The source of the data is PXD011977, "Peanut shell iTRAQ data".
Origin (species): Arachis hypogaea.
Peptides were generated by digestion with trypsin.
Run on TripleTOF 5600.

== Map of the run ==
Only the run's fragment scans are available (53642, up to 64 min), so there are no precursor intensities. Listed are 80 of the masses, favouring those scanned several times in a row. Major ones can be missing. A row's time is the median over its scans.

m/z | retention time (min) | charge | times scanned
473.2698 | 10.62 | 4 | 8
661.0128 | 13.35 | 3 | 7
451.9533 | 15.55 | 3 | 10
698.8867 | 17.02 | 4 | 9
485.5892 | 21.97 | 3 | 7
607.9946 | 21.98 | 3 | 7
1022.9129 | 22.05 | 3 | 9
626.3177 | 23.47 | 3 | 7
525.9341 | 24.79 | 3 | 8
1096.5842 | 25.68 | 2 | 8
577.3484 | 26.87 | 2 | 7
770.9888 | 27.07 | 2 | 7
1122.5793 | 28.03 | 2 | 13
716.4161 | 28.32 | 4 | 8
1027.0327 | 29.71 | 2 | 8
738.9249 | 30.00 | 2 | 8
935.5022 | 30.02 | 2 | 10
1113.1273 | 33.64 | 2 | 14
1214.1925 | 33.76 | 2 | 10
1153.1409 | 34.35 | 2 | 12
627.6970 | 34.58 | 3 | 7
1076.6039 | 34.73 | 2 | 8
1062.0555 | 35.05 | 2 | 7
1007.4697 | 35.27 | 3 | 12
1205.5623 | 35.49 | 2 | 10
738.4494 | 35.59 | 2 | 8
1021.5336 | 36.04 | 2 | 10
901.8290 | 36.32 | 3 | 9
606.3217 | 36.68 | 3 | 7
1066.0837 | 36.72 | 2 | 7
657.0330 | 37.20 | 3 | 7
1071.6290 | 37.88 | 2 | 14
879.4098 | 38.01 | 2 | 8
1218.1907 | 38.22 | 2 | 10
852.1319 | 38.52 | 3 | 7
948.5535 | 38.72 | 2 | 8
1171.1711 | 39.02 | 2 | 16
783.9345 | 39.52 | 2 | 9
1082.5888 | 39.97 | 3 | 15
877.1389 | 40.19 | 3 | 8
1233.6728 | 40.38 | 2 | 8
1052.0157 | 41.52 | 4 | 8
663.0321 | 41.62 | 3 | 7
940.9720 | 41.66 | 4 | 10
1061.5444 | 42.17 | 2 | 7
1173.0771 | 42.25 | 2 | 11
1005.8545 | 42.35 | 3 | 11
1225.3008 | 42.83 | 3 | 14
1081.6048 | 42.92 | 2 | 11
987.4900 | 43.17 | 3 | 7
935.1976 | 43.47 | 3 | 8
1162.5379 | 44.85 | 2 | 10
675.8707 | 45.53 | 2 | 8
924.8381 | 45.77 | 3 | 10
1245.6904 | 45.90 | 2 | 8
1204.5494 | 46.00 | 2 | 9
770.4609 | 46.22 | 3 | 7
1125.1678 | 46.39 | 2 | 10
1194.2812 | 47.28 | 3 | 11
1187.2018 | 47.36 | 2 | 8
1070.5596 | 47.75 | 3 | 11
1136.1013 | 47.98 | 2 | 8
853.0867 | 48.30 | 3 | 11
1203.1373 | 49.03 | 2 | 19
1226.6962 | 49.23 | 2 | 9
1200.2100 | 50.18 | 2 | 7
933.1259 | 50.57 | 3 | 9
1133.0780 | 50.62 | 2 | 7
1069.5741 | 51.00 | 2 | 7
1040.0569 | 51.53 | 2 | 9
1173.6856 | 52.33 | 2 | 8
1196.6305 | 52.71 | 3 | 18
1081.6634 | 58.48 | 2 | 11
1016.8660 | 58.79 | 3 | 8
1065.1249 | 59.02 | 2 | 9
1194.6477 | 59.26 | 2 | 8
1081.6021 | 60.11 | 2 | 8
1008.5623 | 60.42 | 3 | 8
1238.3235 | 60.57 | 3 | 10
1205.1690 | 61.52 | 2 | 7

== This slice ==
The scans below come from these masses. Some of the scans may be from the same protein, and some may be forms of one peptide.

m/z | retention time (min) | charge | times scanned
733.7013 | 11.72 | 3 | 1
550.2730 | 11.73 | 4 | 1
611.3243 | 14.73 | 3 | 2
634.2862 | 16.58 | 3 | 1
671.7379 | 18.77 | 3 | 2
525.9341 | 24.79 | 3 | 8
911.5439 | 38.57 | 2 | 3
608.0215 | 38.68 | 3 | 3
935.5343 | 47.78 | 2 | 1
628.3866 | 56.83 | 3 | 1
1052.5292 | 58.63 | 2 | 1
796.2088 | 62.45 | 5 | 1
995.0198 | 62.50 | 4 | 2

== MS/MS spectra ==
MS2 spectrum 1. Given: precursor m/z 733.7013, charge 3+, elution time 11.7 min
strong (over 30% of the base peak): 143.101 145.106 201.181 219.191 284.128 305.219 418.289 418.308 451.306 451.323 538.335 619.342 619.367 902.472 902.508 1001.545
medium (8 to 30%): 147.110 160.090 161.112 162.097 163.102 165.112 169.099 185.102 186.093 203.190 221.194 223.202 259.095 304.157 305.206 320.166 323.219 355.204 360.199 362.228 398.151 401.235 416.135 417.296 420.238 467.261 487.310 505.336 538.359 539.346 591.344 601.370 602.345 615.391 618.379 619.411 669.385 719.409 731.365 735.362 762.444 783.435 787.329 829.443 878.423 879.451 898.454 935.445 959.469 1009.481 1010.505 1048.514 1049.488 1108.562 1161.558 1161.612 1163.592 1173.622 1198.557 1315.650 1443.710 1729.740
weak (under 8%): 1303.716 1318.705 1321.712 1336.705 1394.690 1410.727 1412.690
Assigned peaks:
m/z 451.323: y1
m/z 538.359: y2
m/z 669.385: y3
m/z 783.435: y4
m/z 898.454: y5
m/z 1198.557: y8
m/z 1412.690: y10
m/z 418.289: b1
m/z 505.336: b2
m/z 619.367: b3
m/z 902.472: b6
m/z 1001.545: b7
m/z 1173.622: b9
m/z 1009.481: y6-NH3
m/z 487.310: b2-H2O
m/z 601.370: b3-H2O
m/z 602.345: b3-NH3
m/z 416.135: N(+0.98)GQD internal
Peptide: (+304.21)-LSNPADVN(+0.98)GQDNMSK(+304.21), 90%

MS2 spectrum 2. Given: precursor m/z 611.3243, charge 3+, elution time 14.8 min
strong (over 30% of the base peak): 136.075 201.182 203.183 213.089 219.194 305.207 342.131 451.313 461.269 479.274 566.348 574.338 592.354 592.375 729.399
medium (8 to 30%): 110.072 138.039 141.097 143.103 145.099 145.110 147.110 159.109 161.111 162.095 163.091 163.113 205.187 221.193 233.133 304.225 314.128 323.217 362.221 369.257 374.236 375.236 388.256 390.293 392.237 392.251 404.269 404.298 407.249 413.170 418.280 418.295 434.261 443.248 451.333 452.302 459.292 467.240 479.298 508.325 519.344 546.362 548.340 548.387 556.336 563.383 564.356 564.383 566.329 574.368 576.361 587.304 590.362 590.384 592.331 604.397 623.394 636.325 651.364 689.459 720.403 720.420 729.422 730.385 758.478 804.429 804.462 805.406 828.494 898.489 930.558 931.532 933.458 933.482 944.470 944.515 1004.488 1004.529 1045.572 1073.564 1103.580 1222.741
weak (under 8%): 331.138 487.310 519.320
Assigned peaks:
m/z 451.313: y1
m/z 566.348: y2
m/z 729.399: y3
m/z 392.251: b1
m/z 479.274: b2
m/z 592.354: b3
m/z 804.429: b5
m/z 933.482: b6
m/z 1004.529: b7
m/z 1103.580: b8
m/z 548.340: y2-H2O
m/z 461.269: b2-H2O
m/z 574.338: b3-H2O
m/z 564.356: a3
m/z 136.075: Imm-Y
Peptide: (+304.21)-SSLPDEAVYDK(+304.21), 99%

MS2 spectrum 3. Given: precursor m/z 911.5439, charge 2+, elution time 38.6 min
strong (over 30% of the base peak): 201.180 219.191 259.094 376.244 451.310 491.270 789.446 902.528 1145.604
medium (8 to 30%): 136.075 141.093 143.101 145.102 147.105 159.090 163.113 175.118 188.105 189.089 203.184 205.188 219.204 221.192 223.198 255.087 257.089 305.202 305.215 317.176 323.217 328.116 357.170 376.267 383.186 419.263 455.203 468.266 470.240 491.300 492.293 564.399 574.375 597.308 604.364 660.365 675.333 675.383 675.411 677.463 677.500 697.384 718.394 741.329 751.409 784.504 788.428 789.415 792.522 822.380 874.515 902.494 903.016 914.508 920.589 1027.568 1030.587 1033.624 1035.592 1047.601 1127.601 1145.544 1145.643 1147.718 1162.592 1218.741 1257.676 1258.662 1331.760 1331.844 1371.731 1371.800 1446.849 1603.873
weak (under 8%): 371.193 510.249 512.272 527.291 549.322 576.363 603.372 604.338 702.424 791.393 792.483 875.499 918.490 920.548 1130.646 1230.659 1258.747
Assigned peaks:
m/z 451.310: y1
m/z 564.399: y2
m/z 792.522: y4
m/z 920.589: y5
m/z 1147.718: y7
m/z 1218.741: y8
m/z 1331.844: y9
m/z 1446.849: y10
m/z 376.244: b1
m/z 491.270: b2
m/z 604.364: b3
m/z 675.411: b4
m/z 789.446: b5
m/z 902.528: b6
m/z 1030.587: b7
m/z 1145.604: b8
m/z 1371.800: b10
m/z 1127.601: b8-H2O
m/z 576.363: a3
m/z 305.215: cleaved tag
Peptide: (+304.21)-ADIANLQDLLK(+304.21), 99%

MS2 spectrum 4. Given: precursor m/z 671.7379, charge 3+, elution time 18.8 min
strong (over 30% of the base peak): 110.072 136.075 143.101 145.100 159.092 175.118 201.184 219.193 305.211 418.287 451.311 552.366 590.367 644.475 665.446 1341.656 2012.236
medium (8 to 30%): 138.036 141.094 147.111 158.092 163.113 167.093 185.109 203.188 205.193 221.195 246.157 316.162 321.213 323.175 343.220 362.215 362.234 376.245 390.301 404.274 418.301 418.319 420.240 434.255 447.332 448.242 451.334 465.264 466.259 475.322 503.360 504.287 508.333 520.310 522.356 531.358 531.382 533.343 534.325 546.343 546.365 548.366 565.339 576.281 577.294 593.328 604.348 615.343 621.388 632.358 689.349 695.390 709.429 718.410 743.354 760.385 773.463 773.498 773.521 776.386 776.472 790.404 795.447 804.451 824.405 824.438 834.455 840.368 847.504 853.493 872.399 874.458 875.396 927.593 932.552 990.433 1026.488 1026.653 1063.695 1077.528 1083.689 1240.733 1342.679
Assigned peaks:
m/z 451.311: y1
m/z 552.366: y2
m/z 665.446: y3
m/z 1240.733: y9
m/z 418.301: b1
m/z 531.382: b2
m/z 644.475: b3
m/z 773.498: b4
m/z 927.593: b6
m/z 1026.653: b7
m/z 1083.689: b8
m/z 776.472: y4-NH3
m/z 773.463: b12-NH3(2+)
m/z 390.301: a1
m/z 110.072: Imm-H
m/z 305.211: cleaved tag
Peptide: (+304.21)-IILEPGVGHQITK(+304.21), 99%

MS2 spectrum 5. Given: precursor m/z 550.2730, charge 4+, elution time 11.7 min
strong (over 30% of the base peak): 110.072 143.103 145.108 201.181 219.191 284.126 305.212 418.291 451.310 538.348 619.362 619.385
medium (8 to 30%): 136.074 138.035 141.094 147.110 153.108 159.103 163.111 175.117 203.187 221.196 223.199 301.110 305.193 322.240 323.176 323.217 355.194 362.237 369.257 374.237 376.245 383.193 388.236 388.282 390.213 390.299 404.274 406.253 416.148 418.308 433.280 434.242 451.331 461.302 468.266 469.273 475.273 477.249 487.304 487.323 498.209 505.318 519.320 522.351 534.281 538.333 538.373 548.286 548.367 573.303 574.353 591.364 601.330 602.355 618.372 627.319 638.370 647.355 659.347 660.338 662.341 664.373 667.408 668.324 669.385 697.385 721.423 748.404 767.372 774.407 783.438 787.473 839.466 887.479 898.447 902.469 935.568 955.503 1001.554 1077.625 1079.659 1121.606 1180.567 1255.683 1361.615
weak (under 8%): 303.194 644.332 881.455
Compared with scan 1, this peptide measures about 1.02 Da lighter. Recurring here: scan 1's b1, b3, b6, b7, y2, y3, y4 and y5.
Assigned peaks:
m/z 451.310: y1
m/z 538.348: y2
m/z 669.385: y3
m/z 783.438: y4
m/z 898.447: y5
m/z 418.291: b1
m/z 505.318: b2
m/z 619.362: b3
m/z 787.473: b5
m/z 902.469: b6
m/z 1001.554: b7
m/z 1180.567: y8-NH3
m/z 487.323: b2-H2O
m/z 602.355: b3-NH3
m/z 390.299: a1
m/z 591.364: a3
m/z 301.110: GQD internal
m/z 305.212: cleaved tag
Peptide: (+304.21)-LSNPADVNGQDNMSK(+304.21), 99%

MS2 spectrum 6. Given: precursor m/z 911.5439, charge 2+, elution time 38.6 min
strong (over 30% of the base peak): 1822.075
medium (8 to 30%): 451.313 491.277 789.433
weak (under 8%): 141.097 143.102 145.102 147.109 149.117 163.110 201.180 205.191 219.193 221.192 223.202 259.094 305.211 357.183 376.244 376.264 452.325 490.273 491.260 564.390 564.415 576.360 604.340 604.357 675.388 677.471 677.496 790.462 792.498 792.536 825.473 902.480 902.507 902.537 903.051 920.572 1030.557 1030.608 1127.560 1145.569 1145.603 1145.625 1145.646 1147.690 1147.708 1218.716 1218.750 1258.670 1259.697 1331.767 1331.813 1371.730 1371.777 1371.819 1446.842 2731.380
Same precursor as scan 3 and at about the same time. Recurring here: that scan's b8, b10, y1, y2, y5, y7, y8 and y10.
Assigned peaks:
m/z 451.313: y1
m/z 564.390: y2
m/z 677.496: y3
m/z 792.498: y4
m/z 920.572: y5
m/z 1147.708: y7
m/z 1218.750: y8
m/z 1331.813: y9
m/z 1446.842: y10
m/z 376.244: b1
m/z 491.277: b2
m/z 604.357: b3
m/z 675.388: b4
m/z 789.433: b5
m/z 902.537: b6
m/z 1145.603: b8
m/z 1258.670: b9
m/z 1371.777: b10
m/z 576.360: a3
m/z 903.051: precursor-NH3(2+)
m/z 1822.075: precursor
m/z 305.211: cleaved tag
Peptide: (+304.21)-ADIANLQDLLK(+304.21), 99%

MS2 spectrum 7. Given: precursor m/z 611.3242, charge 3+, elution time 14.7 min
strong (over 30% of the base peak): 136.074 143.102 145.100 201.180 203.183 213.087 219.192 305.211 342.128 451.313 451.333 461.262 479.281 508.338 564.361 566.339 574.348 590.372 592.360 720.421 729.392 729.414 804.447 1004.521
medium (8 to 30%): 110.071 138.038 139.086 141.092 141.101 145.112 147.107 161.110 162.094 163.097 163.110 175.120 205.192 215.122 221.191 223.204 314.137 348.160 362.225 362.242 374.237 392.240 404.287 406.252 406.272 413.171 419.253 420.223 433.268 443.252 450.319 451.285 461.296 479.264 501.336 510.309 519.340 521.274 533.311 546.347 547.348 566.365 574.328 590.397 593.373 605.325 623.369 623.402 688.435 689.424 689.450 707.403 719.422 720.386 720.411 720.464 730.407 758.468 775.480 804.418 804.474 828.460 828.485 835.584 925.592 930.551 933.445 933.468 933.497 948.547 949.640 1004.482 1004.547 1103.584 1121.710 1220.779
The same precursor as scan 2 and at about the same time. Shared peaks include scan 2's b3, b5, b6, b7, b8, y1, y2 and y3.
Assigned peaks:
m/z 451.313: y1
m/z 566.339: y2
m/z 729.414: y3
m/z 828.485: y4
m/z 392.240: b1
m/z 479.281: b2
m/z 592.360: b3
m/z 689.424: b4
m/z 804.447: b5
m/z 933.497: b6
m/z 1004.521: b7
m/z 1103.584: b8
m/z 461.262: b2-H2O
m/z 574.348: b3-H2O
m/z 451.285: a2
m/z 564.361: a3
m/z 605.325: precursor-H2O(3+)
m/z 342.128: PDE internal
m/z 413.171: PDEA internal
m/z 136.074: Imm-Y
m/z 305.211: cleaved tag
Peptide: (+304.21)-SSLPDEAVYDK(+304.21), 99%

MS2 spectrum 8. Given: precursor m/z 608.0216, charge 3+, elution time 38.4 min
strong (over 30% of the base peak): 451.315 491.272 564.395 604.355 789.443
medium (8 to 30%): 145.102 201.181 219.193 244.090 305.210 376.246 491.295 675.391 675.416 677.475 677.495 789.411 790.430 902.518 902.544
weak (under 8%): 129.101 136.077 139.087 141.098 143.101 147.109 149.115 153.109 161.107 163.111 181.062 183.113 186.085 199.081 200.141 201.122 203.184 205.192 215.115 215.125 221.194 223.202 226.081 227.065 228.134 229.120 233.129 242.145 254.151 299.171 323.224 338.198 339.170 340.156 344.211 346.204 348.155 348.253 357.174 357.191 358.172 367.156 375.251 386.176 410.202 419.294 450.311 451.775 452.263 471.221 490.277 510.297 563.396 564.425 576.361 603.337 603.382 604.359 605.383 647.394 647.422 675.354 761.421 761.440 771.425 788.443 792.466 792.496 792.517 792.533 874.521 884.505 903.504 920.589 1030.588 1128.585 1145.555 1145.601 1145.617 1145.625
The same neutral mass as scan 3, in a different charge state and at about the same time. Shared peaks include that scan's b5, b6, b7, b8, y1, y2, y4 and y5.
Assigned peaks:
m/z 451.315: y1
m/z 564.395: y2
m/z 677.495: y3
m/z 792.517: y4
m/z 920.589: y5
m/z 376.246: b1
m/z 491.272: b2
m/z 604.359: b3
m/z 675.391: b4
m/z 789.443: b5
m/z 902.518: b6
m/z 1030.588: b7
m/z 1145.617: b8
m/z 902.544: y5-H2O
m/z 451.775: y5-H2O(2+)
m/z 771.425: b5-H2O
m/z 884.505: b6-H2O
m/z 1128.585: b8-NH3
m/z 348.253: a1
m/z 576.361: a3
m/z 761.440: a5
m/z 186.085: AN internal
m/z 200.141: NL-CO internal
m/z 201.122: DI-CO internal
m/z 228.134: NL internal
m/z 229.120: DI internal
m/z 244.090: QD internal
m/z 299.171: IAN internal
m/z 357.174: LQD internal
m/z 471.221: NLQD internal
m/z 305.210: cleaved tag
Peptide: (+304.21)-ADIANLQDLLK(+304.21), 99%

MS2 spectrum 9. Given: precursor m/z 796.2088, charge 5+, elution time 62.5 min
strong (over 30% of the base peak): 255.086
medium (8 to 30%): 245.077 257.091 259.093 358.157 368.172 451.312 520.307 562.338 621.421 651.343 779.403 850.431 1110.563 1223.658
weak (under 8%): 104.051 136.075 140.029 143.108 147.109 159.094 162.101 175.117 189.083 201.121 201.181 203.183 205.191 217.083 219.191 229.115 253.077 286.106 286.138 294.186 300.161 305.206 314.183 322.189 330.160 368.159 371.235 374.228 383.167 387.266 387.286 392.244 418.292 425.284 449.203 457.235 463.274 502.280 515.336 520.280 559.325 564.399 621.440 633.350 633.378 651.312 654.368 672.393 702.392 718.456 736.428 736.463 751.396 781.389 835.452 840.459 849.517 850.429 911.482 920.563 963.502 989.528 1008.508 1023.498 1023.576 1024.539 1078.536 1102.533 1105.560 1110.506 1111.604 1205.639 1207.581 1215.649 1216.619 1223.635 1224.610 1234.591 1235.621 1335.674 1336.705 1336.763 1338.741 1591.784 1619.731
Assigned peaks:
m/z 451.312: y1
m/z 564.399: y2
m/z 621.421: y3
m/z 736.463: y4
m/z 849.517: y5
m/z 920.563: y6
m/z 1223.658: y9
m/z 392.244: b1
m/z 463.274: b2
m/z 520.307: b3
m/z 651.343: b4
m/z 779.403: b5
m/z 850.431: b6
m/z 963.502: b7
m/z 1078.536: b8
m/z 1207.581: b9
m/z 1205.639: y9-H2O
m/z 502.280: b3-H2O
m/z 286.138: LDG internal
m/z 358.157: IDE internal
m/z 104.051: Imm-M
Peptide: (+304.21)-SAGMQAIDEIVPTLLHALEDDETSDTALDGLK(+304.21), 90%

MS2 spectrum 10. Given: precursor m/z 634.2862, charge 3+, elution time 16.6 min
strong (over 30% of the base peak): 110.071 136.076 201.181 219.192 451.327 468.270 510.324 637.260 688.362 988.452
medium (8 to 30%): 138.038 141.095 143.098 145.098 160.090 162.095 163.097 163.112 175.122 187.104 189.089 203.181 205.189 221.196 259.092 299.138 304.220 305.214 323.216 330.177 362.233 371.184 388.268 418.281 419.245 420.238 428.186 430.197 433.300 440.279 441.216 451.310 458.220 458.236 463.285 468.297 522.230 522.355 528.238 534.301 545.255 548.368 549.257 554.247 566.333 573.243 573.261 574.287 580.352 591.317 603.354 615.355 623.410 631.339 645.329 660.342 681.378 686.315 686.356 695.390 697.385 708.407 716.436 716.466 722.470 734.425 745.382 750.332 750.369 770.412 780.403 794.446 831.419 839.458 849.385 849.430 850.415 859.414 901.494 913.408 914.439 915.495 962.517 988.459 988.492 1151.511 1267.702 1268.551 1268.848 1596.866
Assigned peaks:
m/z 175.122: y1
m/z 522.230: y4
m/z 637.260: y5
m/z 750.332: y6
m/z 913.408: y7
m/z 468.270: b1
m/z 631.339: b2
m/z 688.362: b3
m/z 745.382: b4
m/z 859.414: b5
m/z 988.459: b6
m/z 1151.511: b7
m/z 458.236: y4-CH4SO
m/z 573.261: y5-CH4SO
m/z 440.279: a1
m/z 603.354: a2
m/z 136.076: Imm-Y
Peptide: (+304.21)-YYGGNEYIDM(+15.99)AER, 99%

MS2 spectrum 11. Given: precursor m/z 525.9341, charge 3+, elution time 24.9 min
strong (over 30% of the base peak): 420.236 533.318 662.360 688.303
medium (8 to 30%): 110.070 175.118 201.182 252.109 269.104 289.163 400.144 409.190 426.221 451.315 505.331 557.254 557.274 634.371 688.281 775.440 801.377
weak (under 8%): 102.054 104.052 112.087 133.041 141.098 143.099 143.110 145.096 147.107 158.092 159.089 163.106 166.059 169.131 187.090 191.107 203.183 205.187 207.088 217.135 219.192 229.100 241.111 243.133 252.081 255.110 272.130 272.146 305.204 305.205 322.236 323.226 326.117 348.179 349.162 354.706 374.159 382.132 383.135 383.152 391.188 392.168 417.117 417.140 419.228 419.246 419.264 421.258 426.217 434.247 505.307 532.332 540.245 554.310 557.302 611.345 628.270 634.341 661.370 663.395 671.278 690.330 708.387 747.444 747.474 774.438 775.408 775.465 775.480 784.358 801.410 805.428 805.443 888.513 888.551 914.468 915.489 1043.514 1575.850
Assigned peaks:
m/z 175.118: y1
m/z 289.163: y2
m/z 426.221: y3
m/z 557.254: y4
m/z 688.303: y5
m/z 801.377: y6
m/z 914.468: y7
m/z 1043.514: y8
m/z 420.236: b1
m/z 533.318: b2
m/z 662.360: b3
m/z 775.440: b4
m/z 888.551: b5
m/z 158.092: y1-NH3
m/z 272.130: y2-NH3
m/z 409.190: y3-NH3
m/z 540.245: y4-NH3
m/z 671.278: y5-NH3
m/z 784.358: y6-NH3
m/z 505.331: a2
m/z 634.371: a3
m/z 241.111: MH-CO internal
m/z 243.133: LE internal
m/z 252.109: HN internal
m/z 269.104: MH internal
m/z 400.144: MMH internal
m/z 102.054: Imm-E
m/z 104.052: Imm-M
m/z 110.070: Imm-H
m/z 112.087: Imm-R-NH3
Peptide: (+304.21)-DLELLMMHNR, 99%

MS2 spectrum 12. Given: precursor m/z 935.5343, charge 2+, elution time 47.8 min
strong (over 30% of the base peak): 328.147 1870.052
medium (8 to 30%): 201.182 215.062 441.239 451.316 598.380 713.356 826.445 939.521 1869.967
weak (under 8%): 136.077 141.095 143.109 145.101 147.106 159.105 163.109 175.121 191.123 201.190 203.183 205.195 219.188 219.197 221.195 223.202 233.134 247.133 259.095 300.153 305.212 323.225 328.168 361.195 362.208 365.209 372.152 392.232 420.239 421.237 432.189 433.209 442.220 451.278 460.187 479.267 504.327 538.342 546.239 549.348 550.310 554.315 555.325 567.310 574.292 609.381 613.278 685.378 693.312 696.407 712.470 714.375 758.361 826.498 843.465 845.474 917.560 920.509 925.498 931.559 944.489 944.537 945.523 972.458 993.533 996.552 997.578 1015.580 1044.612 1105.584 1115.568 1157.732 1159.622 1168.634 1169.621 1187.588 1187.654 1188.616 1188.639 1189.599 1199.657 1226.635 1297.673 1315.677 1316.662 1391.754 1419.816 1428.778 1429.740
Assigned peaks:
m/z 451.316: y1
m/z 598.380: y2
m/z 931.559: y5
m/z 1044.612: y6
m/z 1157.732: y7
m/z 696.407: y9(2+)
m/z 479.267: b2
m/z 550.310: b3
m/z 826.445: b5
m/z 939.521: b6
m/z 996.552: b7
m/z 1159.622: b8
m/z 451.278: a2
m/z 136.077: Imm-Y
m/z 305.212: cleaved tag
Peptide: (+304.21)-SSAYLIGYLFK(+304.21), 90%

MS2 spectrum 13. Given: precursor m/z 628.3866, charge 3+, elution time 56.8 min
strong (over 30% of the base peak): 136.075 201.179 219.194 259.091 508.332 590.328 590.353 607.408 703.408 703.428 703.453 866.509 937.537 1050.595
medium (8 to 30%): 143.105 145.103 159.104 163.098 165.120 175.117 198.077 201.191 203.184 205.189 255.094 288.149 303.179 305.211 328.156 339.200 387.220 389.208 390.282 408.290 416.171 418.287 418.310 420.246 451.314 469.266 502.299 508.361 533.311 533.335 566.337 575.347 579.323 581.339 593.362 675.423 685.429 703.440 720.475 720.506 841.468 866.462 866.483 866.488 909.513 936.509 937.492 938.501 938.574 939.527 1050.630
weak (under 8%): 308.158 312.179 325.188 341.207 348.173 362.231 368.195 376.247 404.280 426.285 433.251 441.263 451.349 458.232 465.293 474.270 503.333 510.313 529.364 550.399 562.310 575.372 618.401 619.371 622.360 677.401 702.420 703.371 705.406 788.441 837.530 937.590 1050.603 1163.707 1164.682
Assigned peaks:
m/z 451.314: y1
m/z 508.332: y2
m/z 607.408: y3
m/z 720.506: y4
m/z 590.353: b3
m/z 703.428: b4
m/z 866.488: b5
m/z 937.537: b6
m/z 1050.603: b7
m/z 1163.707: b8
m/z 703.453: y4-NH3
m/z 685.429: b4-H2O
m/z 136.075: Imm-Y
m/z 305.211: cleaved tag
Peptide: (+304.21)-LDGIYALLLVGK(+304.21), 99%

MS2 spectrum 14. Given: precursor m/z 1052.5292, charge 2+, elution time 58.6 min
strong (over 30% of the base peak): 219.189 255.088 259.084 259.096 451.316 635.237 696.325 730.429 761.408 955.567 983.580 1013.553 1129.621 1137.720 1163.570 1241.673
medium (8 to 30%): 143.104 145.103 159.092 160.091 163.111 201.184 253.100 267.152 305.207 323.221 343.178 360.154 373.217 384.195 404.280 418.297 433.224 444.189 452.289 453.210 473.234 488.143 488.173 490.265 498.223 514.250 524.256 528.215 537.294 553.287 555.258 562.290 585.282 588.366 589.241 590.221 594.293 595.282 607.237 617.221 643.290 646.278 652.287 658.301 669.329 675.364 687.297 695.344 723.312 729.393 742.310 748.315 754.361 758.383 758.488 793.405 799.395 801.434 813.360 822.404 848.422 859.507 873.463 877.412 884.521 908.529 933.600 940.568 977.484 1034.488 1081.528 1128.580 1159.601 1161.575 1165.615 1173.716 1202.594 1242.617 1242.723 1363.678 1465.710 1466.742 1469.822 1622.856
Assigned peaks: nothing assigned
Peptide: no reliable match

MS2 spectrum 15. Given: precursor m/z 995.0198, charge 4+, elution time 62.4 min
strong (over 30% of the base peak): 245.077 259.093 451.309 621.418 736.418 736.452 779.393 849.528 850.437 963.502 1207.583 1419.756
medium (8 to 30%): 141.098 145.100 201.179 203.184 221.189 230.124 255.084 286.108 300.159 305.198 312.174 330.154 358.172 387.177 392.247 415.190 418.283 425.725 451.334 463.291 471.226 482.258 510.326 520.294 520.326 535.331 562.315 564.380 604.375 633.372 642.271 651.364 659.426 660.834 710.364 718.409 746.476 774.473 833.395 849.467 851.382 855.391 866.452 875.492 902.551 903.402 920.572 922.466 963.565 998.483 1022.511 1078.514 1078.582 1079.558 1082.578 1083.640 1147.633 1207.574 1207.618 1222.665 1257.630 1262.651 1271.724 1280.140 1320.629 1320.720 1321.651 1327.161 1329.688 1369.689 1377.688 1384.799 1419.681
Same neutral mass as scan 9, in a different charge state and at about the same time. Shared peaks include scan 9's b3, b5, b6, b9, y3, y4, y5 and y6.
Assigned peaks:
m/z 621.418: y3
m/z 736.452: y4
m/z 849.528: y5
m/z 920.572: y6
m/z 392.247: b1
m/z 463.291: b2
m/z 520.294: b3
m/z 779.393: b5
m/z 850.437: b6
m/z 1207.583: b9
m/z 1419.756: b11
m/z 1147.633: b19(2+)
m/z 1262.651: b21(2+)
m/z 1327.161: b22(2+)
m/z 1377.688: b23(2+)
m/z 902.551: y6-H2O
m/z 833.395: y13-H2O(2+)
m/z 633.372: PTLLHA internal
Peptide: (+304.21)-SAGMQAIDEIVPTLLHALEDDETSDTALDGLK(+304.21), 90%

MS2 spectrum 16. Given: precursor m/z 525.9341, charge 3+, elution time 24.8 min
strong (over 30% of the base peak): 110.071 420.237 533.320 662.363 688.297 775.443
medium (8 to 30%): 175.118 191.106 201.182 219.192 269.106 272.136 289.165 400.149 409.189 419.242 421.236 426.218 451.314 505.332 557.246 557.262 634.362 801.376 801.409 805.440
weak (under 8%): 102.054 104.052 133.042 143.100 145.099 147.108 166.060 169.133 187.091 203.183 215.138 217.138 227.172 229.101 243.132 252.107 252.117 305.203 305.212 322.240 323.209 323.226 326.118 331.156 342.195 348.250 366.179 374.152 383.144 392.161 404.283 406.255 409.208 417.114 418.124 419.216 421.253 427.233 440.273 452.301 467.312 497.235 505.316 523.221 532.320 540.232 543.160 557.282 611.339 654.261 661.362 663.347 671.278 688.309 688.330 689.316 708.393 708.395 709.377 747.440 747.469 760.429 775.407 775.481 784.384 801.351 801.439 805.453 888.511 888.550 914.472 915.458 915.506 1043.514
Same precursor as scan 11 and at about the same time. Recurring here: that scan's y1, y2, y3, y4, y5, y6, y7 and y8.
Assigned peaks:
m/z 175.118: y1
m/z 289.165: y2
m/z 426.218: y3
m/z 557.262: y4
m/z 688.297: y5
m/z 801.376: y6
m/z 914.472: y7
m/z 1043.514: y8
m/z 420.237: b1
m/z 533.320: b2
m/z 662.363: b3
m/z 775.443: b4
m/z 272.136: y2-NH3
m/z 409.189: y3-NH3
m/z 540.232: y4-NH3
m/z 671.278: y5-NH3
m/z 505.332: a2
m/z 634.362: a3
m/z 215.138: LE-CO internal
m/z 227.172: LL internal
m/z 243.132: LE internal
m/z 252.107: HN internal
m/z 269.106: MH internal
m/z 102.054: Imm-E
m/z 104.052: Imm-M
m/z 110.071: Imm-H
m/z 305.212: cleaved tag
Peptide: (+304.21)-DLELLMMHNR, 99%

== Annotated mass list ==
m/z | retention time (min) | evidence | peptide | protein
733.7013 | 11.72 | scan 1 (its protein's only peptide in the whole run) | (+304.21)-LSNPADVN(+0.98)GQDNMSK(+304.21) | Agenet domain-containing protein (A0A444Z8R7) (rests on one peptide)
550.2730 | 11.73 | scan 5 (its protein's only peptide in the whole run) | (+304.21)-LSNPADVNGQDNMSK(+304.21) | Agenet domain-containing protein (A0A444Z8R7) (rests on one peptide)
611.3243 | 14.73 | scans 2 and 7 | (+304.21)-SSLPDEAVYDK(+304.21) | Serine hydroxymethyltransferase (A0A444WW04)
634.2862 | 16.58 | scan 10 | (+304.21)-YYGGNEYIDM(+15.99)AER | a variant or close relative of Serine hydroxymethyltransferase (A0A444WW04)
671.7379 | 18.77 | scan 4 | (+304.21)-IILEPGVGHQITK(+304.21) | Peptidase S9 prolyl oligopeptidase catalytic domain-containing protein (A0A445B4E2)
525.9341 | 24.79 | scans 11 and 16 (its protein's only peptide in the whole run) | (+304.21)-DLELLMMHNR | 60S ribosomal protein L32-1 (A0A445AAX9) (rests on one peptide)
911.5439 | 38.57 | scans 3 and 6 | (+304.21)-ADIANLQDLLK(+304.21) | Peptidase S9 prolyl oligopeptidase catalytic domain-containing protein (A0A445B4E2)
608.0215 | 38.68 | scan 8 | (+304.21)-ADIANLQDLLK(+304.21) | Peptidase S9 prolyl oligopeptidase catalytic domain-containing protein (A0A445B4E2)
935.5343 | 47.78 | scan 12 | (+304.21)-SSAYLIGYLFK(+304.21) | TOG domain-containing protein (A0A444YKV6)
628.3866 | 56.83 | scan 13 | (+304.21)-LDGIYALLLVGK(+304.21) | TOG domain-containing protein (A0A444YKV6)
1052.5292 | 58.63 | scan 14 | unassigned | -
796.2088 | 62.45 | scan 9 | (+304.21)-SAGMQAIDEIVPTLLHALEDDETSDTALDGLK(+304.21) | TOG domain-containing protein (A0A444YKV6)
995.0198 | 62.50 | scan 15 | (+304.21)-SAGMQAIDEIVPTLLHALEDDETSDTALDGLK(+304.21) | TOG domain-containing protein (A0A444YKV6)

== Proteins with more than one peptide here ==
- Scans 2, 7 and 10: 2 peptides of Serine hydroxymethyltransferase (Ahy_Scaffold1g107467, A0A444WW04) or of its close relatives.
- Scans 3, 4, 6 and 8: 2 peptides of Peptidase S9 prolyl oligopeptidase catalytic domain-containing protein (Ahy_A10g048149, A0A445B4E2). These scans cover residues 144-154 and 432-444 of its 475 residues.
- Scans 9, 12, 13 and 15: 3 peptides of TOG domain-containing protein (Ahy_B06g081346, A0A444YKV6). These scans cover residues 471-482, 2023-2054 and 2159-2169 of its 2664 residues.